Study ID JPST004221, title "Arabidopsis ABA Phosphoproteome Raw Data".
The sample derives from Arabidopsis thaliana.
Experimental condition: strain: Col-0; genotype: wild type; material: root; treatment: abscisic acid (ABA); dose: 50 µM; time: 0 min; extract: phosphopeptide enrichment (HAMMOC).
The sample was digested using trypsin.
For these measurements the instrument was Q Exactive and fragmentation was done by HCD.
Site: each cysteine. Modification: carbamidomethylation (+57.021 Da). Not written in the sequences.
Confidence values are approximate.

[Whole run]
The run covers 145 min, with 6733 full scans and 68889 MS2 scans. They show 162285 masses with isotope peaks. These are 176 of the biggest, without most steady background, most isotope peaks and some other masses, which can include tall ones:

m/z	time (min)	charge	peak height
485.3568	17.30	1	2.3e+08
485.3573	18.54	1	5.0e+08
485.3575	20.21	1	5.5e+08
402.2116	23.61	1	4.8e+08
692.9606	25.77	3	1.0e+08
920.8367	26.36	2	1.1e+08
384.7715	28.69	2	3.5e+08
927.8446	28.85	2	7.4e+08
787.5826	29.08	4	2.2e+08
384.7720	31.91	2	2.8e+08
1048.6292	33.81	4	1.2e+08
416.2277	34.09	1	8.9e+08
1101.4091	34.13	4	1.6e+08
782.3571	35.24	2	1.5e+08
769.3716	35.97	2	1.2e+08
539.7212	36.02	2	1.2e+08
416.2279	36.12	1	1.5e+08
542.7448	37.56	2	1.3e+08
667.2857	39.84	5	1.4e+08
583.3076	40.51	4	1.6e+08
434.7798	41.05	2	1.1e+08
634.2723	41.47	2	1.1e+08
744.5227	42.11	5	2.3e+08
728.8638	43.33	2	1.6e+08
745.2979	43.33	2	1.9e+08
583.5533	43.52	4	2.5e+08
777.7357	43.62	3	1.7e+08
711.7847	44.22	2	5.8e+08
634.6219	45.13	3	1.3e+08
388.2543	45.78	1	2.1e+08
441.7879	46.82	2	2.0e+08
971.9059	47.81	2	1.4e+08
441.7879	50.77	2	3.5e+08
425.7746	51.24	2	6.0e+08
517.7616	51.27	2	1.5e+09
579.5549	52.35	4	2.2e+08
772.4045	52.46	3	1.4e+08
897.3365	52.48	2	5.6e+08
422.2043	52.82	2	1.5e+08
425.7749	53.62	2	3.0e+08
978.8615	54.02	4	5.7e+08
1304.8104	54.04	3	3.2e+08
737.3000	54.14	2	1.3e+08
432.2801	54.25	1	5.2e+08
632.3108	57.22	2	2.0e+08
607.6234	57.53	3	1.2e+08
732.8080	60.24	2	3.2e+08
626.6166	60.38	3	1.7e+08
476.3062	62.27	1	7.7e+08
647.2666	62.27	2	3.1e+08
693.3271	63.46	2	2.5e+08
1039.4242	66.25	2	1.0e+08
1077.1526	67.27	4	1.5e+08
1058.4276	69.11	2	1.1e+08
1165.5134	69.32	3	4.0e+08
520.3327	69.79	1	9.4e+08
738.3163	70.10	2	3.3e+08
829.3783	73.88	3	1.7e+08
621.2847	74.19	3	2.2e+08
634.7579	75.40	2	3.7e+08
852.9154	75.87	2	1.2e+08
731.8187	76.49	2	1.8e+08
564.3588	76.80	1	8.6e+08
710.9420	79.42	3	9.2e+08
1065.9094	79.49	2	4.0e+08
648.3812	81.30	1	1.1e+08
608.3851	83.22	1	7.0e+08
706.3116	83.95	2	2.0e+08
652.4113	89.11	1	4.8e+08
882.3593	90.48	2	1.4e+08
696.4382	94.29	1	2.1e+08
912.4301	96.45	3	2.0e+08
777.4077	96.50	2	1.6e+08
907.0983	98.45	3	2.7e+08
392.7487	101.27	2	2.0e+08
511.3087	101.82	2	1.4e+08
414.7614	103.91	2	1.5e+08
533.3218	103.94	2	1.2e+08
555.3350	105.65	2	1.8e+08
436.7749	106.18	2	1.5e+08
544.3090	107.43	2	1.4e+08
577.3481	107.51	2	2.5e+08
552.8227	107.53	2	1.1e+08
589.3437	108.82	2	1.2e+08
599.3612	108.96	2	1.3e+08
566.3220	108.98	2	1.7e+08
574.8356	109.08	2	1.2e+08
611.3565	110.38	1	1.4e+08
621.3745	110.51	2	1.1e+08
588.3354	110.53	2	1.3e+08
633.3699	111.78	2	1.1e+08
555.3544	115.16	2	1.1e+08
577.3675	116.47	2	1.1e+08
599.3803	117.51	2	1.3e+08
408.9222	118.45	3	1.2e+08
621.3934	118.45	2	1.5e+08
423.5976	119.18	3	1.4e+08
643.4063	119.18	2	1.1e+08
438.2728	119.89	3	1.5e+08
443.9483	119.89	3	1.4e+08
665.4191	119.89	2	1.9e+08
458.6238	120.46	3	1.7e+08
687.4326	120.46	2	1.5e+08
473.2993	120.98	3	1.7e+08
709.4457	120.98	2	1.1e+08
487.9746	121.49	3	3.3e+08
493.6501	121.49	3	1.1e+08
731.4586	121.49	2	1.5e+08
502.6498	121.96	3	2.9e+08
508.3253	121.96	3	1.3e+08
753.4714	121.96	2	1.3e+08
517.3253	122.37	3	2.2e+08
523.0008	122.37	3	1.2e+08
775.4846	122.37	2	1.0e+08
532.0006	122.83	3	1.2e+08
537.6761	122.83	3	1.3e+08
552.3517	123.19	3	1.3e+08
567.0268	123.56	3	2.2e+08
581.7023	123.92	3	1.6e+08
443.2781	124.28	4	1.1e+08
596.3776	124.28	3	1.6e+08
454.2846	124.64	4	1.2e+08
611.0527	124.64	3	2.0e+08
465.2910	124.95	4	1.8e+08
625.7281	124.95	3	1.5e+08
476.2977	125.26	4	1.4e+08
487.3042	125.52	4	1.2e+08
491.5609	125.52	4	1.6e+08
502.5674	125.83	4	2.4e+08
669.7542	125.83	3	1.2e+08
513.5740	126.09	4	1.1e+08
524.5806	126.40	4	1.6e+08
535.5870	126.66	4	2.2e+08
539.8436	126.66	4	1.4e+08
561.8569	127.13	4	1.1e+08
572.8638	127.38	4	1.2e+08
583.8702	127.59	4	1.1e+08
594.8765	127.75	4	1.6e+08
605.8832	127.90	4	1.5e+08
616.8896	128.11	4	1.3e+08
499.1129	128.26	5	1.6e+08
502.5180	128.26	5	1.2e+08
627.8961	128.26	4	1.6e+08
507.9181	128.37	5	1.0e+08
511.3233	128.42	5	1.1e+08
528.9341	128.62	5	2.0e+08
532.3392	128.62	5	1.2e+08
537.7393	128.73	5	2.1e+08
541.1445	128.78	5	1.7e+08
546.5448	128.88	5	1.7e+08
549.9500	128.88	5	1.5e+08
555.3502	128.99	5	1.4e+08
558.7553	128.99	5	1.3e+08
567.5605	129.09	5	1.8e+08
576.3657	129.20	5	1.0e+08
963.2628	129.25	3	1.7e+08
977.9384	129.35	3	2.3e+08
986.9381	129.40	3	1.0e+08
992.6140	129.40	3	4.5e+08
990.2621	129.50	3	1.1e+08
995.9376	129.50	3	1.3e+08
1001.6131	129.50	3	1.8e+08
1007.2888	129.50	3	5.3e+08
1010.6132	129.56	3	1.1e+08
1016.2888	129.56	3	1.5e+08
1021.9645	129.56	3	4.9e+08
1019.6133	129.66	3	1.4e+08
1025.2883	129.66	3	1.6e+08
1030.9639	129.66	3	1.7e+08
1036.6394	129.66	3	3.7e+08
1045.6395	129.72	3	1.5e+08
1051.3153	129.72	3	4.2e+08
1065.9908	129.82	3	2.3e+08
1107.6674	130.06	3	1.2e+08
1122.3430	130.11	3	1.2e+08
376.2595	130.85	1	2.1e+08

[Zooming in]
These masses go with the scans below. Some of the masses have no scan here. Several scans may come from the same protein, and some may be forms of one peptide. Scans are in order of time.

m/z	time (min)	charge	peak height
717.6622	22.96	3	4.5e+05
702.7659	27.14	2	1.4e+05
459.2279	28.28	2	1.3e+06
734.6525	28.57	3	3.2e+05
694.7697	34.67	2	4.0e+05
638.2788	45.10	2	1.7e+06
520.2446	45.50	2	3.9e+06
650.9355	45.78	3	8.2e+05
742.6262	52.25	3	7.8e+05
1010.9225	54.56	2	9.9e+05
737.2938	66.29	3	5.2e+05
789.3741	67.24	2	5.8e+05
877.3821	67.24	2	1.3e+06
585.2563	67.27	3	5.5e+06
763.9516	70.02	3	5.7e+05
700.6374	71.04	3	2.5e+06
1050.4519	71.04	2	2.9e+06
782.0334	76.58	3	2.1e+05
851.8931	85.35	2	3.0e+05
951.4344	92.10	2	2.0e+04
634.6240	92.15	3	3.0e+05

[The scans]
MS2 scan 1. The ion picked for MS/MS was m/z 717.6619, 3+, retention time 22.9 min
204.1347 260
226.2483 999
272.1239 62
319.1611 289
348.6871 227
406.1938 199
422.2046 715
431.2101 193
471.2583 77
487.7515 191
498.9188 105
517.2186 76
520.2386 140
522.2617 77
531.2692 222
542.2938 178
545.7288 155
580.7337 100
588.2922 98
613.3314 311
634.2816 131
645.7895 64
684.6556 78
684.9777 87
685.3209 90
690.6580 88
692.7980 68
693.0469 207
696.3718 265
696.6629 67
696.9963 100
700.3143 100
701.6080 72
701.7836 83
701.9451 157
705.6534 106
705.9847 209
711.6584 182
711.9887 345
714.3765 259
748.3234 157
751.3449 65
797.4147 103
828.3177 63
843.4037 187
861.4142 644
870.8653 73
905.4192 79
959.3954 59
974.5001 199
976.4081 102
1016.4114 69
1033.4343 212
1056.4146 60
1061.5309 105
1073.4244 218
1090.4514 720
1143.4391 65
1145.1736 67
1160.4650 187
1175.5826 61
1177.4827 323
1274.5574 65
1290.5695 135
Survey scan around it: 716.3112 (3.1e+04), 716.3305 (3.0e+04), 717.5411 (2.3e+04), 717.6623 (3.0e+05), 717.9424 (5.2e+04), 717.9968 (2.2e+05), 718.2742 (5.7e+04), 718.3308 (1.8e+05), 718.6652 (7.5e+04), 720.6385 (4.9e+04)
Suggested sequence: KAAEAAATM(ox)LSGGNNNNNSN(deam)GK, secure, 98%
Labelled peaks:
| m/z | ion |
|---|---|
| 204.1347 | y2 |
| 272.1239 | internal AAE |
| 319.1611 | y3 |
| 348.6871 | b8-H2O++ |
| 406.1938 | y4 |
| 422.2046 | b9-H2O++ |
| 431.2101 | b9++ |
| 471.2583 | b5 |
| 487.7515 | b10++ |
| 517.2186 | y10++ |
| 520.2386 | y5 |
| 522.2617 | b11-H2O++ |
| 531.2692 | b11++ |
| 542.2938 | b6 |
| 545.7288 | y11++ |
| 580.7337 | y12-NH3++ |
| 588.2922 | b13++ |
| 613.3314 | b7 |
| 634.2816 | y6 |
| 645.7895 | y13++ |
| 696.3718 | b8-H2O |
| 711.6584 | p-H2O+++ |
| 711.9887 | p-NH3+++ |
| 714.3765 | b8 |
| 748.3234 | y7 |
| 797.4147 | b9-CH4SO |
| 843.4037 | b9-H2O |
| 861.4142 | b9 |
| 974.5001 | b10 |
| 976.4081 | y9 |
| 1016.4114 | y10-NH3 |
| 1033.4343 | y10 |
| 1061.5309 | b11 |
| 1073.4244 | y11-NH3 |
| 1090.4514 | y11 |
| 1160.4650 | y12-NH3 |
| 1175.5826 | b13 |
| 1177.4827 | y12 |
| 1290.5695 | y13 |

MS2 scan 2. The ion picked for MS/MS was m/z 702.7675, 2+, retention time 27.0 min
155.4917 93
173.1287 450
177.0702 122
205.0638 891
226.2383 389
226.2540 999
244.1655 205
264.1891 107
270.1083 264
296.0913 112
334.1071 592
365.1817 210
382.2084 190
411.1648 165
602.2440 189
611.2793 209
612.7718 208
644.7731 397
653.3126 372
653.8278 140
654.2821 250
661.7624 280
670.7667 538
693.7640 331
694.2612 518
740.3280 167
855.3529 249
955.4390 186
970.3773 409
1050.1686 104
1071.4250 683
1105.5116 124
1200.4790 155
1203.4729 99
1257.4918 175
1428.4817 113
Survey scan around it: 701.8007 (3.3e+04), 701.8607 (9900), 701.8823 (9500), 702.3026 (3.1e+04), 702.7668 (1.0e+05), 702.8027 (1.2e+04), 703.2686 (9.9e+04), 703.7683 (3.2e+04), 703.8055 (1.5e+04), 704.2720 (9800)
Suggested sequence: M(ox)GETDDELSS(ph)PK, secure, 98%
Labelled peaks:
| m/z | ion |
|---|---|
| 177.0702 | a2 |
| 205.0638 | b2 |
| 244.1655 | y2 |
| 270.1083 | b3-CH4SO |
| 334.1071 | b3 |
| 411.1648 | y3 |
| 611.2793 | y5 |
| 670.7667 | p-CH4SO++ |
| 693.7640 | p-H2O++ |
| 694.2612 | p-NH3++ |
| 740.3280 | y6 |
| 855.3529 | y7 |
| 970.3773 | y8 |
| 1071.4250 | y9 |
| 1200.4790 | y10 |
| 1257.4918 | y11 |

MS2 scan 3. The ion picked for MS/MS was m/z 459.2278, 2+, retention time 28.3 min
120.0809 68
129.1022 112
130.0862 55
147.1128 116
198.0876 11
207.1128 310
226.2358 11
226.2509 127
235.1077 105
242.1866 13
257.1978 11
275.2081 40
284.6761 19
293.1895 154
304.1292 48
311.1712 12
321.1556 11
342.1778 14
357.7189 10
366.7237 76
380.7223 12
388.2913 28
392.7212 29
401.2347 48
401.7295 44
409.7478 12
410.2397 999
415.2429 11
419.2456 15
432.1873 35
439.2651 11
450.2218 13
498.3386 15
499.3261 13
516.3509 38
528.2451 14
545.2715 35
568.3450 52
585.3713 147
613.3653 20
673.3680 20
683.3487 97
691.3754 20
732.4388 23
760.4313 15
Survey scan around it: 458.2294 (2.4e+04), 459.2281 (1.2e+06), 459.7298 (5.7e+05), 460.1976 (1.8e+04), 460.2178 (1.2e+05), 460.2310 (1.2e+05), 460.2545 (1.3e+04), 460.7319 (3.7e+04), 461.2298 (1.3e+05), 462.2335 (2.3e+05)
Suggested sequence: SFS(ph)QLKK, secure, 99%
Labelled peaks:
| m/z | ion |
|---|---|
| 120.0809 | imm(F) |
| 129.1022 | y1-H2O |
| 130.0862 | y1-NH3 |
| 147.1128 | y1 |
| 207.1128 | a2 |
| 235.1077 | b2 |
| 242.1866 | internal LK |
| 257.1978 | y2-H2O |
| 275.2081 | y2 |
| 293.1895 | y5-H3PO4++ |
| 304.1292 | b3-H3PO4 |
| 342.1778 | y5++ |
| 366.7237 | y6-H3PO4++ |
| 388.2913 | y3 |
| 410.2397 | p-H3PO4++ |
| 432.1873 | b4-H3PO4 |
| 450.2218 | p-H2O++ |
| 498.3386 | y4-H2O |
| 499.3261 | y4-NH3 |
| 516.3509 | y4 |
| 545.2715 | b5-H3PO4 |
| 585.3713 | y5-H3PO4 |
| 673.3680 | b6-H3PO4 |
| 683.3487 | y5 |
| 732.4388 | y6-H3PO4 |

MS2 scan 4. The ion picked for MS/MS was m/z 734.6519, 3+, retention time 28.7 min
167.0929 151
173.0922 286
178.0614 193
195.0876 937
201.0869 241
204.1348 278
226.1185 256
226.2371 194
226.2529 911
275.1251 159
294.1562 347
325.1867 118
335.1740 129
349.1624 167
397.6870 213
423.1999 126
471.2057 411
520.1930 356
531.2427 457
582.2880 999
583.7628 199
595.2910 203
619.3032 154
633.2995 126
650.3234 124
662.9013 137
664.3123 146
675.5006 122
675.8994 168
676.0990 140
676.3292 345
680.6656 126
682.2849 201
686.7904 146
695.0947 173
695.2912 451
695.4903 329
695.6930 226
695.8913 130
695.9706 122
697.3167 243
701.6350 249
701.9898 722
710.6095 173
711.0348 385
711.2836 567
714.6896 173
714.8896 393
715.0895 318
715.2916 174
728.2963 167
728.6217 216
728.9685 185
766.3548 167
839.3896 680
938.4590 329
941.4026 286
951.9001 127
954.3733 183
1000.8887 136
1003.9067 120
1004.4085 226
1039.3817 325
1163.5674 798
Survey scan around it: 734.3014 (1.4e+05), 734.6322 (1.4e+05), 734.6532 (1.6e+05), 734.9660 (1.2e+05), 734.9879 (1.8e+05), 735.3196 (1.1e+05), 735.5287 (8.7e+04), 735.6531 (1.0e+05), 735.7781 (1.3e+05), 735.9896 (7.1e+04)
Suggested sequence: HHQQPS(ph)PM(ox)PQVYGGAEQSK, secure, 99%
Labelled peaks:
| m/z | ion |
|---|---|
| 173.0922 | y3-NH3++ |
| 201.0869 | internal AE |
| 226.1185 | internal QP |
| 275.1251 | b2 |
| 325.1867 | internal PQV |
| 349.1624 | b6-H3PO4++ |
| 397.6870 | b7-H3PO4++ |
| 471.2057 | b8-H3PO4++ |
| 520.1930 | b8++ |
| 531.2427 | b4 |
| 582.2880 | y11++ |
| 583.7628 | b10-H3PO4++ |
| 619.3032 | y6 |
| 633.2995 | b11-H3PO4++ |
| 676.3292 | y7 |
| 682.2849 | b11++ |
| 697.3167 | b6-H3PO4 |
| 701.9898 | p-H3PO4+++ |
| 839.3896 | y8 |
| 938.4590 | y9 |
| 941.4026 | b8-H3PO4 |
| 1039.3817 | b8 |
| 1163.5674 | y11 |

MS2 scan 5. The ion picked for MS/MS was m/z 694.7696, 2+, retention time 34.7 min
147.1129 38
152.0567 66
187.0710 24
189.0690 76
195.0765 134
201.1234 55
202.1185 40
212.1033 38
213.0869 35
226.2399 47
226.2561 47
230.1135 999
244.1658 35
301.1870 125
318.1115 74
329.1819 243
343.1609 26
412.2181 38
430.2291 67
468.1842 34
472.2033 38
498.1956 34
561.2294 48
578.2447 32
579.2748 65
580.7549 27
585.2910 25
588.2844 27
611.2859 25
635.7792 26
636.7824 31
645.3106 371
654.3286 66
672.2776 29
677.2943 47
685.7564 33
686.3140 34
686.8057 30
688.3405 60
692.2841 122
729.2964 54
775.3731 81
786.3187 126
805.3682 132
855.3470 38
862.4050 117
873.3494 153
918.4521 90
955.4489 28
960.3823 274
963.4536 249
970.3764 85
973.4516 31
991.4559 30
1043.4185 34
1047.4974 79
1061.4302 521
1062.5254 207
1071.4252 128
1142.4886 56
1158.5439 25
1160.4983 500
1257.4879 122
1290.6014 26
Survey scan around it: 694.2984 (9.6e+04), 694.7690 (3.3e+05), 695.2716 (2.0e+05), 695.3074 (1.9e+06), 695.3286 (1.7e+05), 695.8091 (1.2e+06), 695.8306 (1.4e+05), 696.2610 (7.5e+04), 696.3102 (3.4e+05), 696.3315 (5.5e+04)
Compared with scan 2, the neutral mass is about 16.00 Da lighter. The peaks in common include scan 2's y2, y5, y7, y8, y9 and y11. Moved by the same mass: that scan's b2 to 189.0690, b3 to 318.1115.
Suggested sequence: MGETDDELSS(ph)PK, favoured, 70% or MGETDDELS(ph)SPK, outside chance, 20%
Too few site-determining ions to place the modification firmly.
Labelled peaks (top candidate):
| m/z | ion |
|---|---|
| 147.1129 | y1 |
| 189.0690 | b2 |
| 244.1658 | y2 |
| 318.1115 | b3 |
| 498.1956 | y4 |
| 611.2859 | y5 |
| 685.7564 | p-H2O++ |
| 855.3470 | y7 |
| 970.3764 | y8 |
| 973.4516 | y9-H3PO4 |
| 1071.4252 | y9 |
| 1257.4879 | y11 |

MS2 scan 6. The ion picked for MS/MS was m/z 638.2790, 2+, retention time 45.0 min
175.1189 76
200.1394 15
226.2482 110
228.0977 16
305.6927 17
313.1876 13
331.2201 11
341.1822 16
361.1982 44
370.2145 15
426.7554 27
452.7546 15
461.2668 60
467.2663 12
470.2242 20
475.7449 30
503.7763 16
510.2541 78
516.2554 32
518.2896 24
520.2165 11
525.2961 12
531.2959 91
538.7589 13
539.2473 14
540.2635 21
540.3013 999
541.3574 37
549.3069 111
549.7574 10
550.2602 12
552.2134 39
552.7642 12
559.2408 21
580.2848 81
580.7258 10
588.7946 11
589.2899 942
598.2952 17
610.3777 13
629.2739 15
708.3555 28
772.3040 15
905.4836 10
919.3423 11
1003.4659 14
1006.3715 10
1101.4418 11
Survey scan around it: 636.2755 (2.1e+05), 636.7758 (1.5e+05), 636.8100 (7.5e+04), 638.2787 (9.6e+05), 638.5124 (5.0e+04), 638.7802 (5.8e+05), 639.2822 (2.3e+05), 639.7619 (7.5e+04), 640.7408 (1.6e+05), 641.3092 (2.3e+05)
Suggested sequence: TGS(ph)LES(ph)PLRR, secure, 99%
Labelled peaks:
| m/z | ion |
|---|---|
| 175.1189 | y1 |
| 228.0977 | b3-H3PO4 |
| 305.6927 | y5-H3PO4++ |
| 331.2201 | y2 |
| 341.1822 | b4-H3PO4 |
| 370.2145 | y6-H3PO4++ |
| 426.7554 | y7-H3PO4++ |
| 470.2242 | b5-H3PO4 |
| 475.7449 | y7++ |
| 510.2541 | y8-H3PO4++ |
| 541.3574 | y4 |
| 559.2408 | y8++ |
| 589.2899 | p-H3PO4++ |
| 610.3777 | y5-H3PO4 |
| 629.2739 | p-H2O++ |
| 708.3555 | y5 |
| 1003.4659 | b9-H3PO4 |
| 1101.4418 | b9 |

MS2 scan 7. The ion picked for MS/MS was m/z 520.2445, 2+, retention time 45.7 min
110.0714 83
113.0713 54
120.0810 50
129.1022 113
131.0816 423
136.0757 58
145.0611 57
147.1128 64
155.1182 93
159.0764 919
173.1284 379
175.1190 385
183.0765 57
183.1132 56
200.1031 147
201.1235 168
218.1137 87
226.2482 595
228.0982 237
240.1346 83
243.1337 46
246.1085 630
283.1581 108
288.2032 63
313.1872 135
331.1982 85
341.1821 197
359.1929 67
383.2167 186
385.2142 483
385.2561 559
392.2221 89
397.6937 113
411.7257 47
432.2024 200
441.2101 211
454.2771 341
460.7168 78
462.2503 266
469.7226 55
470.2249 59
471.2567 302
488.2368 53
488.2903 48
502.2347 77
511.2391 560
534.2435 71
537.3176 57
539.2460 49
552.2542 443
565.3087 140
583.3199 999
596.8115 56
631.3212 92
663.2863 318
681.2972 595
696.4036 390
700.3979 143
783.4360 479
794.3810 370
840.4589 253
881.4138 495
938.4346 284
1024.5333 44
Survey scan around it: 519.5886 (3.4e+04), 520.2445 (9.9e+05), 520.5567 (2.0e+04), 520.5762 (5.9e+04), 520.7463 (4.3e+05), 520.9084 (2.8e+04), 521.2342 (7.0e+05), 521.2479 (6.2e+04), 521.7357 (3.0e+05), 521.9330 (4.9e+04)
Suggested sequence: TGSLES(ph)PLR, secure, 99%
Labelled peaks:
| m/z | ion |
|---|---|
| 131.0816 | a2 |
| 145.0611 | internal GS |
| 159.0764 | b2 |
| 173.1284 | internal SL-CO |
| 175.1190 | y1 |
| 183.1132 | internal SL-H2O |
| 201.1235 | internal SL |
| 218.1137 | a3 |
| 228.0982 | b3-H2O |
| 243.1337 | internal LE |
| 246.1085 | b3 |
| 288.2032 | y2 |
| 331.1982 | a4 |
| 341.1821 | b4-H2O |
| 359.1929 | b4 |
| 385.2561 | y3 |
| 392.2221 | y7-H3PO4++ |
| 397.6937 | y6++ |
| 432.2024 | y7-H2O++ |
| 441.2101 | y7++ |
| 454.2771 | y4-H3PO4 |
| 460.7168 | y8-H2O++ |
| 469.7226 | y8++ |
| 470.2249 | b5-H2O |
| 471.2567 | p-H3PO4++ |
| 488.2368 | b5 |
| 511.2391 | p-H2O++ |
| 534.2435 | y4-H2O |
| 552.2542 | y4 |
| 583.3199 | y5-H3PO4 |
| 663.2863 | y5-H2O |
| 681.2972 | y5 |
| 696.4036 | y6-H3PO4 |
| 783.4360 | y7-H3PO4 |
| 794.3810 | y6 |
| 840.4589 | y8-H3PO4 |
| 881.4138 | y7 |
| 938.4346 | y8 |

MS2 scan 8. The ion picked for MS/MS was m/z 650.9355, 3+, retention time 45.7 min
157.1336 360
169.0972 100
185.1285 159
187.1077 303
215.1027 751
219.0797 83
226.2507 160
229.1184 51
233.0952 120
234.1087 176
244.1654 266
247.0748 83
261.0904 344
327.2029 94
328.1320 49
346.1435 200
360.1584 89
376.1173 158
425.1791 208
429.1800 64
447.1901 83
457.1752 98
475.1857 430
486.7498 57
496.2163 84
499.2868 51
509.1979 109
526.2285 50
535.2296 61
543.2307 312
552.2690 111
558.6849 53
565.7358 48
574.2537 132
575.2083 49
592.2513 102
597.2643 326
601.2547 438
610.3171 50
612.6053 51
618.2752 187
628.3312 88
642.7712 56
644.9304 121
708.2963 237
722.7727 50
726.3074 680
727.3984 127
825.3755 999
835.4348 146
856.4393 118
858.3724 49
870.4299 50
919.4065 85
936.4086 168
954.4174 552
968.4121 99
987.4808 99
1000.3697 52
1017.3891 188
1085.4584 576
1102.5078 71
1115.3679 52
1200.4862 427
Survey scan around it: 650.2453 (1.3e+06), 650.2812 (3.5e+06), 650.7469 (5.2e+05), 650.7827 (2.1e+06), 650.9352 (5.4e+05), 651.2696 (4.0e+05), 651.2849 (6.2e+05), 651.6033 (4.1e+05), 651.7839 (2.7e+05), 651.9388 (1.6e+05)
Suggested sequence: HS(ph)DDDLESHSLQCSIK, uncertain, 50% or HSDDDLES(ph)HSLQCSIK, outside chance, 15% or YNGGSSTTESACGDKCTR, outside chance, 10%
Labelled peaks (top candidate):
| m/z | ion |
|---|---|
| 486.7498 | y8++ |
| 558.6849 | b9++ |
| 618.2752 | p-H3PO4+++ |
| 644.9304 | p-H2O+++ |
| 722.7727 | b12++ |
| 835.4348 | y7 |
| 858.3724 | y15-H3PO4++ |

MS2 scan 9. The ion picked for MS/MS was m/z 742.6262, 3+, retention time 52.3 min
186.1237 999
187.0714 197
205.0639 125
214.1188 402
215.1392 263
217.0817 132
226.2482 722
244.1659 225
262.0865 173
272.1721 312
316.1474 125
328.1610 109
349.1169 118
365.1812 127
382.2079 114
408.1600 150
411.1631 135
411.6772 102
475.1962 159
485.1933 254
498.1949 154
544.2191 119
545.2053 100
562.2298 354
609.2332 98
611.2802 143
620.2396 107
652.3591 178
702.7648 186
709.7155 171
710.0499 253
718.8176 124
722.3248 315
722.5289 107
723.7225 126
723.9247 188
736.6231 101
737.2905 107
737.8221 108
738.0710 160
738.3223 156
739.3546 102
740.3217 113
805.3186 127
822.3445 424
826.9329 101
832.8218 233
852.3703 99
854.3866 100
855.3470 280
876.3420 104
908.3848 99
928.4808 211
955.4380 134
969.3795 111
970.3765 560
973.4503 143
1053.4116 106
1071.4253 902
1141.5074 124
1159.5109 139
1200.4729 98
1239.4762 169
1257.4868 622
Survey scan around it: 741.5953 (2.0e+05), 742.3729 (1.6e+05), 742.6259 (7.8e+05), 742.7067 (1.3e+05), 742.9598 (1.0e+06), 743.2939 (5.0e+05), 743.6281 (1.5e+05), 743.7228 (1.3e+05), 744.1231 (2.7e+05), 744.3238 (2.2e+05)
Against scan 2, this peptide measures about 821.34 Da heavier. Shared peaks include scan 2's y3, y5, y6, y7, y8, y9, y10 and y11.
Suggested sequence: NVNM(ox)SPYM(ox)GETDDELSS(ph)PK, secure, 98%
Labelled peaks:
| m/z | ion |
|---|---|
| 186.1237 | a2 |
| 187.0714 | internal GE |
| 205.0639 | internal M(ox)G |
| 214.1188 | b2 |
| 217.0817 | internal TD |
| 244.1659 | y2 |
| 262.0865 | internal NM(ox) |
| 328.1610 | b3 |
| 349.1169 | internal NM(ox)S |
| 408.1600 | internal PYM(ox) |
| 411.1631 | y3 |
| 475.1962 | b4 |
| 498.1949 | y4 |
| 544.2191 | b5-H2O |
| 545.2053 | b5-NH3 |
| 562.2298 | b5 |
| 611.2802 | y5 |
| 620.2396 | y11-H2O++ |
| 702.7648 | y12++ |
| 736.6231 | p-H2O+++ |
| 740.3217 | y6 |
| 805.3186 | b7-NH3 |
| 822.3445 | b7 |
| 832.8218 | y14++ |
| 855.3470 | y7 |
| 876.3420 | y15++ |
| 969.3795 | b8 |
| 970.3765 | y8 |
| 973.4503 | y9-H3PO4 |
| 1053.4116 | y9-H2O |
| 1071.4253 | y9 |
| 1159.5109 | y11-H3PO4 |
| 1200.4729 | y10 |
| 1257.4868 | y11 |

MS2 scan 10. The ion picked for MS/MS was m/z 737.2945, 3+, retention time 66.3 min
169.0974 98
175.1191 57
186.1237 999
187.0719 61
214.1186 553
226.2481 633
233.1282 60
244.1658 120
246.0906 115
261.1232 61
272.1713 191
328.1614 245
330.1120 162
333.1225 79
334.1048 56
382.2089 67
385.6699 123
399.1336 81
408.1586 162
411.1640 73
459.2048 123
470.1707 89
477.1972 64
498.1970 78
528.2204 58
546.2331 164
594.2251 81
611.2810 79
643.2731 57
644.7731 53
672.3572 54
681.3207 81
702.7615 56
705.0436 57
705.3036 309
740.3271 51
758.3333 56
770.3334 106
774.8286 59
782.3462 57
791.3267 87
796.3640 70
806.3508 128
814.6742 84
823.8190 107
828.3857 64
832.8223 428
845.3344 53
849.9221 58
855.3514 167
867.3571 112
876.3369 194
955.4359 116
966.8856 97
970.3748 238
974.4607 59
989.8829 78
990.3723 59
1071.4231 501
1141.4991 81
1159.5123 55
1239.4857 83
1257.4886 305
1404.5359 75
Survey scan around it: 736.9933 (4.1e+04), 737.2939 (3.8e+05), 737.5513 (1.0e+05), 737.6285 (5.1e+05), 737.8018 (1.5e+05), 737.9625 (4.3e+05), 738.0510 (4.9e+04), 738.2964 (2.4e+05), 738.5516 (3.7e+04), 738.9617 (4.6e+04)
Compared with scan 9, this peptide measures about 16.00 Da lighter. Shared peaks include that scan's y6, y7, y8, y9, y11, y12++, y14++ and y15++. Shifted by that mass: that scan's b4 to 459.2048, b5 to 546.2331, b7 to 806.3508.
Suggested sequence: NVNMSPYM(ox)GETDDELSS(ph)PK, secure, 98%
Labelled peaks:
| m/z | ion |
|---|---|
| 186.1237 | a2 |
| 187.0719 | internal GE |
| 214.1186 | b2 |
| 233.1282 | internal PY-CO |
| 244.1658 | y2 |
| 246.0906 | internal NM |
| 261.1232 | internal PY |
| 328.1614 | b3 |
| 333.1225 | internal NMS |
| 334.1048 | internal M(ox)GE |
| 408.1586 | internal PYM(ox) |
| 411.1640 | y3 |
| 459.2048 | b4 |
| 498.1970 | y4 |
| 528.2204 | b5-H2O |
| 546.2331 | b5 |
| 594.2251 | internal PYM(ox)GE |
| 611.2810 | y5 |
| 702.7615 | y12++ |
| 740.3271 | y6 |
| 806.3508 | b7 |
| 823.8190 | y14-H2O++ |
| 832.8223 | y14++ |
| 855.3514 | y7 |
| 876.3369 | y15++ |
| 970.3748 | y8 |
| 989.8829 | y17-H2O++ |
| 990.3723 | y17-NH3++ |
| 1071.4231 | y9 |
| 1159.5123 | y11-H3PO4 |
| 1239.4857 | y11-H2O |
| 1257.4886 | y11 |
| 1404.5359 | y12 |

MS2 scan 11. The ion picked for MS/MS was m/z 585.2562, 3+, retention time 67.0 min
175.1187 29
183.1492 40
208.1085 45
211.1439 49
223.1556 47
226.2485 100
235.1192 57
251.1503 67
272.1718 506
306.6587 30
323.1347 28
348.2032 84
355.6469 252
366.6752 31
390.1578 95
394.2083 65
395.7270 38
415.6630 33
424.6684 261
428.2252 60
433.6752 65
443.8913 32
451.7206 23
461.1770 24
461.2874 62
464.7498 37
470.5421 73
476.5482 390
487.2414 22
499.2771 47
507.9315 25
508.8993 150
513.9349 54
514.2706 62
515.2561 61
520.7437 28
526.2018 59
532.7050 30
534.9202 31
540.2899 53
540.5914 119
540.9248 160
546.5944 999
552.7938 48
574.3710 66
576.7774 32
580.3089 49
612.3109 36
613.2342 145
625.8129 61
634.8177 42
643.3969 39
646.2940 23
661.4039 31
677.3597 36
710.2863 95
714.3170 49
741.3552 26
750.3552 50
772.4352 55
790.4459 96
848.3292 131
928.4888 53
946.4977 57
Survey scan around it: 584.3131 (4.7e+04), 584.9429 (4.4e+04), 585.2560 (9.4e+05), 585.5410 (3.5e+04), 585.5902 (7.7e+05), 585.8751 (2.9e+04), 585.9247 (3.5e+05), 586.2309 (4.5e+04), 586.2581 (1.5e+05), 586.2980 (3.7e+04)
Suggested sequence: LPHILSESS(ph)PSSS(ph)PR, favoured, 75% or LPHILSES(ph)SPSSS(ph)PR, outside chance, 15%
Too few site-determining ions to place the modification firmly.
Labelled peaks (top candidate):
| m/z | ion |
|---|---|
| 175.1187 | y1 |
| 183.1492 | a2 |
| 211.1439 | b2 |
| 272.1718 | y2 |
| 306.6587 | y6-H3PO4++ |
| 348.2032 | b3 |
| 355.6469 | y6++ |
| 390.1578 | y7-H3PO4++ |
| 395.7270 | b7++ |
| 428.2252 | y4-H3PO4 |
| 433.6752 | y8-H3PO4++ |
| 461.2874 | b4 |
| 515.2561 | y5-H3PO4 |
| 526.2018 | y4 |
| 574.3710 | b5 |
| 612.3109 | y6-H3PO4 |
| 613.2342 | y5 |
| 643.3969 | b6-H2O |
| 661.4039 | b6 |
| 677.3597 | internal PHILSE |
| 710.2863 | y6 |
| 772.4352 | b7-H2O |
| 790.4459 | b7 |
| 946.4977 | b9-H3PO4 |

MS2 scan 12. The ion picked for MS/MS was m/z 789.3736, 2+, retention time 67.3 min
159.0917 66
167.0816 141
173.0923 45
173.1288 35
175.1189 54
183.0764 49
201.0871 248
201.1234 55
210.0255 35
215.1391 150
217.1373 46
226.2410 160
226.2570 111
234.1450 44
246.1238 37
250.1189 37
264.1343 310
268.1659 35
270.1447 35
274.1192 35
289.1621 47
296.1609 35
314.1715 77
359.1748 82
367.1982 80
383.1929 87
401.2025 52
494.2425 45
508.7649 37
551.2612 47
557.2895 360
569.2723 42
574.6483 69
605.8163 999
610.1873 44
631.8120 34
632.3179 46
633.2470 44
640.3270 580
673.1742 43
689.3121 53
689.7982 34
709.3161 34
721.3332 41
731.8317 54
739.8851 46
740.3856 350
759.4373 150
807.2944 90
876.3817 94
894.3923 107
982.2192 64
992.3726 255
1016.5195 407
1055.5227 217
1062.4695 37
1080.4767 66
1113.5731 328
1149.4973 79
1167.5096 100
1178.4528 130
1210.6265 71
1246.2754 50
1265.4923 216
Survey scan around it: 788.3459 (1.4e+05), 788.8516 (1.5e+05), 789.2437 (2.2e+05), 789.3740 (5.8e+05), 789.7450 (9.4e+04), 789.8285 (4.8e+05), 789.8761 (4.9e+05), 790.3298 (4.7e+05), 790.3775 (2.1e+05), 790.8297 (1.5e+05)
Suggested sequence: SLS(ph)PPPCPSTVTVR, probable, 90%
Labelled peaks:
| m/z | ion |
|---|---|
| 173.1288 | a2 |
| 175.1189 | y1 |
| 201.1234 | b2 |
| 270.1447 | b3-H3PO4 |
| 367.1982 | b4-H3PO4 |
| 508.7649 | y9++ |
| 557.2895 | y10++ |
| 605.8163 | y11++ |
| 640.3270 | y12-H3PO4++ |
| 689.3121 | y12++ |
| 721.3332 | b7-H3PO4 |
| 740.3856 | p-H3PO4++ |
| 759.4373 | y7 |
| 1016.5195 | y9 |
| 1113.5731 | y10 |
| 1210.6265 | y11 |

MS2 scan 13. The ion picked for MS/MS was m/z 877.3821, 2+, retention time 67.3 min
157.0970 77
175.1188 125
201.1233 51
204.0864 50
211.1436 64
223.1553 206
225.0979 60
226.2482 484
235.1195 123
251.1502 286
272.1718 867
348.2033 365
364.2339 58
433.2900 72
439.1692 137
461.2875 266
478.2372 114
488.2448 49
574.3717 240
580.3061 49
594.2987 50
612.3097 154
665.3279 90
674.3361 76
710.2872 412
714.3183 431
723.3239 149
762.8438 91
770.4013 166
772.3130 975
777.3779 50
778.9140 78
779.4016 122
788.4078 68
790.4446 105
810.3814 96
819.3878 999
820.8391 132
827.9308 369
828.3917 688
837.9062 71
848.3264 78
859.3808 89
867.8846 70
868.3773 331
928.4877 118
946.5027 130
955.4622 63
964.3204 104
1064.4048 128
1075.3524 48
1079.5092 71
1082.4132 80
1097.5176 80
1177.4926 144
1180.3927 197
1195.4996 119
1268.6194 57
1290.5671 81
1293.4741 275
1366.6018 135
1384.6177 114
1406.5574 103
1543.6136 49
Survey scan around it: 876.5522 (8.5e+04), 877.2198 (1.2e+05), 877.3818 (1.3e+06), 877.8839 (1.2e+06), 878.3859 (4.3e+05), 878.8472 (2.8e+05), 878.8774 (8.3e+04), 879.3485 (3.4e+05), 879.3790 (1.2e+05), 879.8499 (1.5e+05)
Suggested sequence: LPHILSESS(ph)PSSS(ph)PR, probable, 90% or LPHILSES(ph)SPSSS(ph)PR, outside chance, 5%
Too few site-determining ions to place the modification firmly.
Labelled peaks (top candidate):
| m/z | ion |
|---|---|
| 175.1188 | y1 |
| 201.1233 | internal LS |
| 211.1436 | b2 |
| 223.1553 | internal HI-CO |
| 235.1195 | internal PH |
| 251.1502 | internal HI |
| 272.1718 | y2 |
| 348.2033 | b3 |
| 364.2339 | internal HIL |
| 433.2900 | a4 |
| 439.1692 | y3 |
| 461.2875 | b4 |
| 574.3717 | b5 |
| 612.3097 | y6-H3PO4 |
| 710.2872 | y6 |
| 723.3239 | y13-H3PO4++ |
| 772.3130 | y13++ |
| 790.4446 | b7 |
| 820.8391 | y14++ |
| 828.3917 | p-H3PO4++ |
| 868.3773 | p-H2O++ |
| 946.5027 | b9-H3PO4 |
| 964.3204 | y8 |
| 1075.3524 | y9-H2O |
| 1082.4132 | y10-H3PO4 |
| 1180.3927 | y10 |
| 1195.4996 | y11-H3PO4 |
| 1293.4741 | y11 |
| 1384.6177 | b13-H3PO4 |
| 1406.5574 | y12 |
| 1543.6136 | y13 |

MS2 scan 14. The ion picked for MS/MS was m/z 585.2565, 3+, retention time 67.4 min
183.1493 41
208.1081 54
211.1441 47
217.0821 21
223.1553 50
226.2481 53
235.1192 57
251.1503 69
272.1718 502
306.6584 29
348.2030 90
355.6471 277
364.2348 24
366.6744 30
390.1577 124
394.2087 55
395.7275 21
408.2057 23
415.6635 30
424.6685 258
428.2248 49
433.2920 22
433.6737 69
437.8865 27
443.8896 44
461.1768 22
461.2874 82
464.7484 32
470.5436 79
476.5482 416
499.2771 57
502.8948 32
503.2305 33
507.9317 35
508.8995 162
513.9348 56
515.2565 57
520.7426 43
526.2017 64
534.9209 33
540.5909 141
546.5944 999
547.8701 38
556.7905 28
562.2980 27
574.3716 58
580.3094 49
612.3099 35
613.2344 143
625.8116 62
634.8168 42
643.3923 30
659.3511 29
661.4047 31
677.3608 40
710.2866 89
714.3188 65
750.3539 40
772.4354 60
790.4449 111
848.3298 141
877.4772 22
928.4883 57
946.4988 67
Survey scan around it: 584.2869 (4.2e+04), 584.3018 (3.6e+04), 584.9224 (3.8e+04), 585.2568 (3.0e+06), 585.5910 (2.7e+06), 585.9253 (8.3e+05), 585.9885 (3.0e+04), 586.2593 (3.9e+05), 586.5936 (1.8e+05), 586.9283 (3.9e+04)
The same neutral mass as scan 13, at another charge and at about the same time. Recurring here: that scan's b2, b3, b4, b5, b7, y2 and y6.
Suggested sequence: LPHILSESS(ph)PSSS(ph)PR, probable, 95%
Labelled peaks:
| m/z | ion |
|---|---|
| 183.1493 | a2 |
| 211.1441 | b2 |
| 272.1718 | y2 |
| 306.6584 | y6-H3PO4++ |
| 348.2030 | b3 |
| 355.6471 | y6++ |
| 364.2348 | internal HIL |
| 390.1577 | y7-H3PO4++ |
| 395.7275 | b7++ |
| 428.2248 | y4-H3PO4 |
| 433.2920 | a4 |
| 433.6737 | y8-H3PO4++ |
| 461.2874 | b4 |
| 515.2565 | y5-H3PO4 |
| 526.2017 | y4 |
| 574.3716 | b5 |
| 612.3099 | y6-H3PO4 |
| 613.2344 | y5 |
| 643.3923 | b6-H2O |
| 661.4047 | b6 |
| 677.3608 | internal PHILSE |
| 710.2866 | y6 |
| 772.4354 | b7-H2O |
| 790.4449 | b7 |
| 877.4772 | b8 |
| 946.4988 | b9-H3PO4 |

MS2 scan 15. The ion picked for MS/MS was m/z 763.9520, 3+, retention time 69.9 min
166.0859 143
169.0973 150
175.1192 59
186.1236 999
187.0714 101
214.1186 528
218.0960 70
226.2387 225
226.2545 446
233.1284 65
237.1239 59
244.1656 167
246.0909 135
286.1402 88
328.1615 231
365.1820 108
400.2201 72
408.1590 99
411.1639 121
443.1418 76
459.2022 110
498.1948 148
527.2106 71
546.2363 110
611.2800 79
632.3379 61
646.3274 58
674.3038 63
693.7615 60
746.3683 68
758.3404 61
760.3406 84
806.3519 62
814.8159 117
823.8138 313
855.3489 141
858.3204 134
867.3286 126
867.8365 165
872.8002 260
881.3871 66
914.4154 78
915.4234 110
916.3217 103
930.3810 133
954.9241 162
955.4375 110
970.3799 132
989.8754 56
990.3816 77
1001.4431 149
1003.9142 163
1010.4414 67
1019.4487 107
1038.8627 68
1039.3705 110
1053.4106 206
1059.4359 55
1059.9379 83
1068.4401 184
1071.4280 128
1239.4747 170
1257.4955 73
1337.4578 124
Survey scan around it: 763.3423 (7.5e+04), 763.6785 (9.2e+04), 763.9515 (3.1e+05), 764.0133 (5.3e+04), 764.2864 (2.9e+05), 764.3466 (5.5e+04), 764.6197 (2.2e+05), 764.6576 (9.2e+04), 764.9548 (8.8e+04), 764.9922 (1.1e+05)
Against scan 9, the neutral mass is about 63.98 Da heavier. Recurring here: that scan's b2, b3, y2, y3, y4, y5, y7 and y8.
Suggested sequence: NVNMSPYM(ox)GET(ph)DDELSS(ph)PK, secure, 98%
Labelled peaks:
| m/z | ion |
|---|---|
| 186.1236 | a2 |
| 187.0714 | internal GE |
| 214.1186 | b2 |
| 218.0960 | internal NM-CO |
| 244.1656 | y2 |
| 246.0909 | internal NM |
| 328.1615 | b3 |
| 400.2201 | y4-H3PO4 |
| 408.1590 | internal PYM(ox) |
| 411.1639 | y3 |
| 459.2022 | b4 |
| 498.1948 | y4 |
| 527.2106 | y9-H3PO4++ |
| 546.2363 | b5 |
| 611.2800 | y5 |
| 693.7615 | y12-H3PO4++ |
| 806.3519 | b7 |
| 823.8138 | y14-H3PO4++ |
| 855.3489 | y7 |
| 867.3286 | y15-H3PO4++ |
| 867.8365 | y15-H3PO4++ M+1 |
| 872.8002 | y14++ |
| 916.3217 | y15++ |
| 970.3799 | y8 |
| 989.8754 | y17-H3PO4++ |
| 990.3816 | y17-H3PO4++ M+1 |
| 1038.8627 | y17++ |
| 1039.3705 | y17++ M+1 |
| 1053.4106 | y9-H3PO4 |
| 1239.4747 | y11-H3PO4 |
| 1337.4578 | y11 |

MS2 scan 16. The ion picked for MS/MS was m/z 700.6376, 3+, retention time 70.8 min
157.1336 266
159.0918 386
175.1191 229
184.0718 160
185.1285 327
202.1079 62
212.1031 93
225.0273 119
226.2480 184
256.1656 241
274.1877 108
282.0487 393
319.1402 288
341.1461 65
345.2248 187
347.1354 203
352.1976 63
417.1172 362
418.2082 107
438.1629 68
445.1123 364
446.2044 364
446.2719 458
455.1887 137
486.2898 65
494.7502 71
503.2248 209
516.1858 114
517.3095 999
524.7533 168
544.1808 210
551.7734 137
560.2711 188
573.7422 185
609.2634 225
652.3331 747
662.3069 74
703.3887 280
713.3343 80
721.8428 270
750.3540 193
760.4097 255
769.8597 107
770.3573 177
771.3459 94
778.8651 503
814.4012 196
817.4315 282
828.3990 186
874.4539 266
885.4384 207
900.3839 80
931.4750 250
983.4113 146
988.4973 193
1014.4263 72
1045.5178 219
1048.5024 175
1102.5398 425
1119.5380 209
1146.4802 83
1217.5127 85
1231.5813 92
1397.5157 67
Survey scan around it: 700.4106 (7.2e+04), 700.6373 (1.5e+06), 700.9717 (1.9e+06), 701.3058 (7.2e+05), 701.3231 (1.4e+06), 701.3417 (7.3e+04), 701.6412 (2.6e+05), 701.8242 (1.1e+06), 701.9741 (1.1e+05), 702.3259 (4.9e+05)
Suggested sequence: S(ph)GGYVGGPNEGGGGGGGWATAVR, secure, 99%
Labelled peaks:
| m/z | ion |
|---|---|
| 159.0918 | imm(W) |
| 175.1191 | y1 |
| 184.0718 | b3-H3PO4 |
| 212.1031 | internal PN |
| 225.0273 | b2 |
| 274.1877 | y2 |
| 282.0487 | b3 |
| 341.1461 | internal PNE |
| 345.2248 | y3 |
| 347.1354 | b4-H3PO4 |
| 352.1976 | y6++ |
| 417.1172 | a4 |
| 445.1123 | b4 |
| 446.2044 | b5-H3PO4 |
| 446.2719 | y4 |
| 455.1887 | internal PNEGG |
| 494.7502 | y11++ |
| 503.2248 | b6-H3PO4 |
| 516.1858 | a5 |
| 517.3095 | y5 |
| 544.1808 | b5 |
| 551.7734 | y13++ |
| 703.3887 | y6 |
| 713.3343 | y16-NH3++ |
| 721.8428 | y16++ |
| 750.3540 | y17++ |
| 760.4097 | y7 |
| 769.8597 | y18-H2O++ |
| 770.3573 | y18-NH3++ |
| 771.3459 | b9-H3PO4 |
| 778.8651 | y18++ |
| 817.4315 | y8 |
| 828.3990 | y19++ |
| 874.4539 | y9 |
| 900.3839 | b10-H3PO4 |
| 931.4750 | y10 |
| 988.4973 | y11 |
| 1014.4263 | b12-H3PO4 |
| 1045.5178 | y12 |
| 1102.5398 | y13 |
| 1231.5813 | y14 |
| 1397.5157 | b17 |

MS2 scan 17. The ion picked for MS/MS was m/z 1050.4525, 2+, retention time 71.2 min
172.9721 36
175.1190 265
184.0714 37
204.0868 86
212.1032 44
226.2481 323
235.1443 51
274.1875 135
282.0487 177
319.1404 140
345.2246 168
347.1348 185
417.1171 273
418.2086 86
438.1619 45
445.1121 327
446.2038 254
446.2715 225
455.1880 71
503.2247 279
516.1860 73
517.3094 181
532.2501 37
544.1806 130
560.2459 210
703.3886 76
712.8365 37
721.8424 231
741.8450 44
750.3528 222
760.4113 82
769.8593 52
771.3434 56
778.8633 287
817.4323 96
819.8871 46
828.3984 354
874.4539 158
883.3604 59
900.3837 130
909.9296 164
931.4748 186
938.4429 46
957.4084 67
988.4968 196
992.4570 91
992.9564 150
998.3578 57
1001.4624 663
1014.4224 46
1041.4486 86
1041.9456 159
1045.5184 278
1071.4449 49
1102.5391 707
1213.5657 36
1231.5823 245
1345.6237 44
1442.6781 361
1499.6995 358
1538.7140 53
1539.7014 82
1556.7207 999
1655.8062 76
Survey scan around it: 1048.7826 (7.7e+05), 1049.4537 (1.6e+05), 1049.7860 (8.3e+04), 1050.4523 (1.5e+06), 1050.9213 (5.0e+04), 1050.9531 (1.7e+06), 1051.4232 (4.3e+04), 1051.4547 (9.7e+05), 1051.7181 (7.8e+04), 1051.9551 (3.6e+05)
Same neutral mass as scan 16, at another charge and at about the same time. The peaks in common include scan 16's y11, y12, y13, y14, y16++, y17++, y18++ and y19++.
Suggested sequence: S(ph)GGYVGGPNEGGGGGGGWATAVR, secure, 99%
Labelled peaks:
| m/z | ion |
|---|---|
| 175.1190 | y1 |
| 184.0714 | b3-H3PO4 |
| 212.1032 | internal PN |
| 274.1875 | y2 |
| 282.0487 | b3 |
| 345.2246 | y3 |
| 347.1348 | b4-H3PO4 |
| 417.1171 | a4 |
| 445.1121 | b4 |
| 446.2038 | b5-H3PO4 |
| 446.2715 | y4 |
| 455.1880 | internal PNEGG |
| 503.2247 | b6-H3PO4 |
| 516.1860 | a5 |
| 517.3094 | y5 |
| 544.1806 | b5 |
| 560.2459 | b7-H3PO4 |
| 703.3886 | y6 |
| 712.8365 | y16-H2O++ |
| 721.8424 | y16++ |
| 741.8450 | y17-NH3++ |
| 750.3528 | y17++ |
| 760.4113 | y7 |
| 769.8593 | y18-H2O++ |
| 771.3434 | b9-H3PO4 |
| 778.8633 | y18++ |
| 817.4323 | y8 |
| 819.8871 | y19-NH3++ |
| 828.3984 | y19++ |
| 874.4539 | y9 |
| 900.3837 | b10-H3PO4 |
| 909.9296 | y20++ |
| 931.4748 | y10 |
| 938.4429 | y21++ |
| 957.4084 | b11-H3PO4 |
| 988.4968 | y11 |
| 998.3578 | b10 |
| 1001.4624 | p-H3PO4++ |
| 1014.4224 | b12-H3PO4 |
| 1041.4486 | p-H2O++ |
| 1041.9456 | p-NH3++ |
| 1045.5184 | y12 |
| 1071.4449 | b13-H3PO4 |
| 1102.5391 | y13 |
| 1213.5657 | y14-H2O |
| 1231.5823 | y14 |
| 1345.6237 | y15 |
| 1442.6781 | y16 |
| 1499.6995 | y17 |
| 1538.7140 | y18-H2O |
| 1539.7014 | y18-NH3 |
| 1556.7207 | y18 |

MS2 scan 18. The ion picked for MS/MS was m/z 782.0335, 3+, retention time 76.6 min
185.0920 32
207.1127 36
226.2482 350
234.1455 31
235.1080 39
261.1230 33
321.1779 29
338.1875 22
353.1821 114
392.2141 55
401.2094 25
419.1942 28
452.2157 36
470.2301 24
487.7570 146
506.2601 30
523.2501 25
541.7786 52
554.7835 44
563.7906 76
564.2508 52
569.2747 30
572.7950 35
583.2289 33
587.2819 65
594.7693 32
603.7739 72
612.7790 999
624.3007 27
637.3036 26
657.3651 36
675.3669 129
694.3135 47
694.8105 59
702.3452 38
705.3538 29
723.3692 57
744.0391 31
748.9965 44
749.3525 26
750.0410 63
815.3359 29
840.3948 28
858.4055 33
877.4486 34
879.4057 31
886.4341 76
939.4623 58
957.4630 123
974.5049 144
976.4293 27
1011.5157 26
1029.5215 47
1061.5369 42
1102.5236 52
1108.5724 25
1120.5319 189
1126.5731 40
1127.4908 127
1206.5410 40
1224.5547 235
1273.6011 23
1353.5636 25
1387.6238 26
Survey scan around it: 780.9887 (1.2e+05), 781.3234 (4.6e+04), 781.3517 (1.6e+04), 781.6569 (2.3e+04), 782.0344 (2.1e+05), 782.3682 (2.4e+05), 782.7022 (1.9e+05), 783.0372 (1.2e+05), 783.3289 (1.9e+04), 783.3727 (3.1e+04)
Suggested sequence: FSPSPAPSSVYPPSTS(ph)PSVASSK, favoured, 65% or FSPSPAPSSVYPPS(ph)TSPSVASSK, outside chance, 20% or FSPSPAPSSVYPPST(ph)SPSVASSK, outside chance, 10%
Too few site-determining ions to place the modification firmly.
Labelled peaks (top candidate):
| m/z | ion |
|---|---|
| 185.0920 | internal SP |
| 207.1127 | a2 |
| 234.1455 | y2 |
| 235.1080 | b2 |
| 261.1230 | internal YP |
| 321.1779 | y3 |
| 338.1875 | y7++ |
| 353.1821 | internal PSPA |
| 392.2141 | y4 |
| 419.1942 | b4 |
| 563.7906 | y12-H3PO4++ |
| 564.2508 | y11++ |
| 569.2747 | b6-H2O |
| 587.2819 | b6 |
| 603.7739 | y12-H2O++ |
| 612.7790 | y12++ |
| 657.3651 | y7-H2O |
| 675.3669 | y7 |
| 694.3135 | y13++ |
| 694.8105 | y13++ M+1 |
| 840.3948 | b9-H2O |
| 858.4055 | b9 |
| 879.4057 | y17++ |
| 939.4623 | b10-H2O |
| 957.4630 | b10 |
| 1029.5215 | y11-H3PO4 |
| 1102.5236 | b11-H2O |
| 1120.5319 | b11 |
| 1126.5731 | y12-H3PO4 |
| 1127.4908 | y11 |
| 1206.5410 | y12-H2O |
| 1224.5547 | y12 |
| 1387.6238 | y13 |

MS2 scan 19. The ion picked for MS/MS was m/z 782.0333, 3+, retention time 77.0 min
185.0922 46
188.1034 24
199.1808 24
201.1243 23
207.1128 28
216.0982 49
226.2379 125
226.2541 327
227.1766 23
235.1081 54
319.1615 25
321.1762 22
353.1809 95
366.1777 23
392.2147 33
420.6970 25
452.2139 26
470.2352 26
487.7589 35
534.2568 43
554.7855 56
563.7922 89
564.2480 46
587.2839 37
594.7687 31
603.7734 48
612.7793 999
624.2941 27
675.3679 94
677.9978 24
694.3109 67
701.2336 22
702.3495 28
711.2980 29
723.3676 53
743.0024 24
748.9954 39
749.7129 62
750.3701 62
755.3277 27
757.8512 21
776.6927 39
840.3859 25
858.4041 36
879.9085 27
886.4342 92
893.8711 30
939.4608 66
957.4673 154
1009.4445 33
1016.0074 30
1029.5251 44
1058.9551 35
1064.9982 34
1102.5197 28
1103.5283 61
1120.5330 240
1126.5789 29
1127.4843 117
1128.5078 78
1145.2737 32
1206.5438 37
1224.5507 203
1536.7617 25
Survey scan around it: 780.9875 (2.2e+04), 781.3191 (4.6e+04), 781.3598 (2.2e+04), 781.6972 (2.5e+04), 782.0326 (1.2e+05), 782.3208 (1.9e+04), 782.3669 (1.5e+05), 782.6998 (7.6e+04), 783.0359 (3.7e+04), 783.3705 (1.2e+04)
Suggested sequence: FSPSPAPSSVYPPSTS(ph)PSVASSK, favoured, 65% or FSPSPAPSSVYPPST(ph)SPSVASSK, outside chance, 15% or FSPSPAPSSVYPPS(ph)TSPSVASSK, outside chance, 10%
Too few site-determining ions to place the modification firmly.
Labelled peaks (top candidate):
| m/z | ion |
|---|---|
| 185.0922 | internal SP |
| 207.1128 | a2 |
| 235.1081 | b2 |
| 321.1762 | y3 |
| 353.1809 | internal PSPA |
| 392.2147 | y4 |
| 534.2568 | internal PSSVY |
| 563.7922 | y12-H3PO4++ |
| 564.2480 | y11++ |
| 587.2839 | b6 |
| 603.7734 | y12-H2O++ |
| 612.7793 | y12++ |
| 675.3679 | y7 |
| 694.3109 | y13++ |
| 840.3859 | b9-H2O |
| 858.4041 | b9 |
| 939.4608 | b10-H2O |
| 957.4673 | b10 |
| 1029.5251 | y11-H3PO4 |
| 1102.5197 | b11-H2O |
| 1120.5330 | b11 |
| 1126.5789 | y12-H3PO4 |
| 1206.5438 | y12-H2O |
| 1224.5507 | y12 |

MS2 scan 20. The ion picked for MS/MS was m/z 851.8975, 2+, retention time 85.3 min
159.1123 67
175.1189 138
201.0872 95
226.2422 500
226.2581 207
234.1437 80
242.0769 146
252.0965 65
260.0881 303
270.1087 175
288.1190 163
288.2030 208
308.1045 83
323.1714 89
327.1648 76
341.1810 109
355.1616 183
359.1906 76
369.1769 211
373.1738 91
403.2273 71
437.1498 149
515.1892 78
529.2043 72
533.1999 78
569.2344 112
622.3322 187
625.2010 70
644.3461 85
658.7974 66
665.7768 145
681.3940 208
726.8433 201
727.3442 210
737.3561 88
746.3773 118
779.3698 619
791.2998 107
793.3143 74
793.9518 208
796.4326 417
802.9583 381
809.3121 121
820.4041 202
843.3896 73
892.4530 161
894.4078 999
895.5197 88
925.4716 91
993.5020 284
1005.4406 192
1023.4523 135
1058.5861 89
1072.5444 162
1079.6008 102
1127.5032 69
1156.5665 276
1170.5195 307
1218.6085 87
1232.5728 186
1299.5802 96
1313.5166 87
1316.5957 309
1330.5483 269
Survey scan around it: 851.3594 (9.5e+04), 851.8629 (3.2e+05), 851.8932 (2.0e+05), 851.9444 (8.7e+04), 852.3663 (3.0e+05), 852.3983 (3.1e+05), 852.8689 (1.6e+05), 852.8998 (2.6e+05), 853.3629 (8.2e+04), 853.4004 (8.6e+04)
Suggested sequence: EASVCYTLPITGS(ph)PK, favoured, 80% or EASVCYTLPIT(ph)GSPK, outside chance, 10%
Too few site-determining ions to place the modification firmly.
Labelled peaks (top candidate):
| m/z | ion |
|---|---|
| 201.0872 | b2 |
| 270.1087 | b3-H2O |
| 288.1190 | b3 |
| 369.1769 | b4-H2O |
| 529.2043 | b5-H2O |
| 569.2344 | y5 |
| 658.7974 | y11++ |
| 681.3940 | y7-H3PO4 |
| 779.3698 | y7 |
| 793.3143 | b7-H2O |
| 892.4530 | y8 |
| 895.5197 | y9-H3PO4 |
| 993.5020 | y9 |
| 1058.5861 | y10-H3PO4 |
| 1156.5665 | y10 |
| 1218.6085 | y11-H3PO4 |
| 1299.5802 | y11-NH3 |
| 1316.5957 | y11 |

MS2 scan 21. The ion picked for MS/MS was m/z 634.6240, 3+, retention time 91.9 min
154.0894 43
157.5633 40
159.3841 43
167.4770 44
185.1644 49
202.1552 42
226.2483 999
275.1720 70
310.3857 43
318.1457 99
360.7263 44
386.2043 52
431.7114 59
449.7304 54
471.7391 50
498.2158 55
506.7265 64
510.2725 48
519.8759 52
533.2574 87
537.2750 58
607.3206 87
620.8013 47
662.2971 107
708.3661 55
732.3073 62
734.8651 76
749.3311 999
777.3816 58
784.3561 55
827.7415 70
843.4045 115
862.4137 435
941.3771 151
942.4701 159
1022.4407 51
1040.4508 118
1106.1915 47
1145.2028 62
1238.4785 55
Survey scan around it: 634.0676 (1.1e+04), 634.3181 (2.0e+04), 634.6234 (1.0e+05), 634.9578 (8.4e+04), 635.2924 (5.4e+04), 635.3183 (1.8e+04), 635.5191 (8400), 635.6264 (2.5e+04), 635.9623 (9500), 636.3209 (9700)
Suggested sequence: FSTPLGS(ph)GNVLSEEEQK, outside chance, 35% or FST(ph)PLGSGNVLSEEEQK, outside chance, 30% or FS(ph)TPLGSGNVLSEEEQK, outside chance, 20%
Too few site-determining ions to place the modification firmly.
Labelled peaks (top candidate):
| m/z | ion |
|---|---|
| 275.1720 | y2 |
| 318.1457 | b3-H2O |
| 386.2043 | y3-H2O |
| 431.7114 | y7++ |
| 533.2574 | y4 |
| 662.2971 | y5 |
| 732.3073 | y6-NH3 |
| 734.8651 | y14-H3PO4++ |
| 749.3311 | y6 |
| 843.4045 | b9-H3PO4 |
| 862.4137 | y7 |
| 941.3771 | b9 |
| 942.4701 | b10-H3PO4 |
| 1022.4407 | b10-H2O |
| 1040.4508 | b10 |

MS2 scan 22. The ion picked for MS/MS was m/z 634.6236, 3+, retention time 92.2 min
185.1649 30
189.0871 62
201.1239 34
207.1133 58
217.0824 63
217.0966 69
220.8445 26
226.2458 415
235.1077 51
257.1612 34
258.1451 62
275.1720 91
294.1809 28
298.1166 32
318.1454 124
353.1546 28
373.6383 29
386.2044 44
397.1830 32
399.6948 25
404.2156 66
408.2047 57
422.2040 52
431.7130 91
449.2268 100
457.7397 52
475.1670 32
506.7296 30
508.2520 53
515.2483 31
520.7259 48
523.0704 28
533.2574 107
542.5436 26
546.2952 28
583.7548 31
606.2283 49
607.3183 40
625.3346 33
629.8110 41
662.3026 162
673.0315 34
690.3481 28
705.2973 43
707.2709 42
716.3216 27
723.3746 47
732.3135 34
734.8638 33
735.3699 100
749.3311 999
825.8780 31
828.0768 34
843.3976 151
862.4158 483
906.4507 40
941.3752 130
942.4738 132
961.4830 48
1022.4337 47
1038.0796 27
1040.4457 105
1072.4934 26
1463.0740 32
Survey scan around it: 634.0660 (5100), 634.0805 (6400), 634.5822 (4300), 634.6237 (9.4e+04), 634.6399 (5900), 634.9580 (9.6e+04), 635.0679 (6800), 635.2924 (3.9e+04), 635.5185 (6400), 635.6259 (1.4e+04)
Suggested sequence: FSTPLGS(ph)GNVLSEEEQK, probable, 95%
Labelled peaks:
| m/z | ion |
|---|---|
| 189.0871 | internal ST |
| 201.1239 | internal LS |
| 207.1133 | a2 |
| 217.0824 | internal SE |
| 217.0966 | b2-H2O |
| 235.1077 | b2 |
| 257.1612 | y2-H2O |
| 258.1451 | y2-NH3 |
| 275.1720 | y2 |
| 318.1454 | b3-H2O |
| 386.2044 | y3-H2O |
| 404.2156 | y3 |
| 431.7130 | y7++ |
| 475.1670 | internal SEEE |
| 515.2483 | y4-H2O |
| 533.2574 | y4 |
| 546.2952 | b5 |
| 606.2283 | internal PLGS(ph)GN |
| 662.3026 | y5 |
| 732.3135 | y6-NH3 |
| 734.8638 | y14-H3PO4++ |
| 749.3311 | y6 |
| 843.3976 | b9-H3PO4 |
| 862.4158 | y7 |
| 941.3752 | b9 |
| 942.4738 | b10-H3PO4 |
| 961.4830 | y8 |
| 1022.4337 | b10-H2O |
| 1040.4457 | b10 |

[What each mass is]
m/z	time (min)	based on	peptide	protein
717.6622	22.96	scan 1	KAAEAAATM(ox)LSGGNNNNNSN(deam)GK	ICR2
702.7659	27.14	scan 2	M(ox)GETDDELSS(ph)PK	ICR2
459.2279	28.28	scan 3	SFS(ph)QLKK	NRG2
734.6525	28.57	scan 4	HHQQPS(ph)PM(ox)PQVYGGAEQSK	NRG2
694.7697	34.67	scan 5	MGETDDELSS(ph)PK (site uncertain)	ICR2
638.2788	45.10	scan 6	TGS(ph)LES(ph)PLRR	ICR2
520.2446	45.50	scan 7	TGSLES(ph)PLR	ICR2
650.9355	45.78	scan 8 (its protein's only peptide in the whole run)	HS(ph)DDDLESHSLQCSIK (uncertain)	Uncharacterized protein (A0A178UL20), if the peptide is right (rests on one peptide)
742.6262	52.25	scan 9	NVNM(ox)SPYM(ox)GETDDELSS(ph)PK	ICR2
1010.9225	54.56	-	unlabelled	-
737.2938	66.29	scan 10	NVNMSPYM(ox)GETDDELSS(ph)PK	ICR2
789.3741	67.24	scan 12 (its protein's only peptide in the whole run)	SLS(ph)PPPCPSTVTVR	KIN6 (rests on one peptide)
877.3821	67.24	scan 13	LPHILSESS(ph)PSSS(ph)PR (site uncertain)	NRG2
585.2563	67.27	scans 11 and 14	LPHILSESS(ph)PSSS(ph)PR	NRG2
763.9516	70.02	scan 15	NVNMSPYM(ox)GET(ph)DDELSS(ph)PK	ICR2
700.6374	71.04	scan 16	S(ph)GGYVGGPNEGGGGGGGWATAVR	At1g30440
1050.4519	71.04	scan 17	S(ph)GGYVGGPNEGGGGGGGWATAVR	At1g30440
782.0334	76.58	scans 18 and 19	FSPSPAPSSVYPPSTS(ph)PSVASSK (site uncertain)	NRG2
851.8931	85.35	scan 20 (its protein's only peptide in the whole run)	EASVCYTLPITGS(ph)PK (site uncertain)	CaMKMT (rests on one peptide)
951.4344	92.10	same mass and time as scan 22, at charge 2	FSTPLGS(ph)GNVLSEEEQK	At1g30440
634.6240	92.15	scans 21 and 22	FSTPLGS(ph)GNVLSEEEQK	At1g30440

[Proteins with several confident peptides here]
- Scans 1, 2, 5, 6, 7, 9, 10 and 15: 5 peptides of Interactor of constitutive active ROPs 2, chloroplastic (ICR2, Q9ZQC5). These scans cover residues 509-530, 535-544 and 546-564 of its 583 residues.
- Scans 3, 4, 11, 13, 14, 18 and 19: 4 peptides of Nitrate regulatory gene2 protein (NRG2, Q93YU8). These scans cover residues 92-114, 135-149, 307-325 and 392-398 of its 796 residues.
- Scans 16, 17, 21 and 22: 2 peptides of BTB/POZ domain-containing protein At1g30440 (At1g30440, Q9S9Q9). These scans cover residues 273-289 and 532-554 of its 665 residues.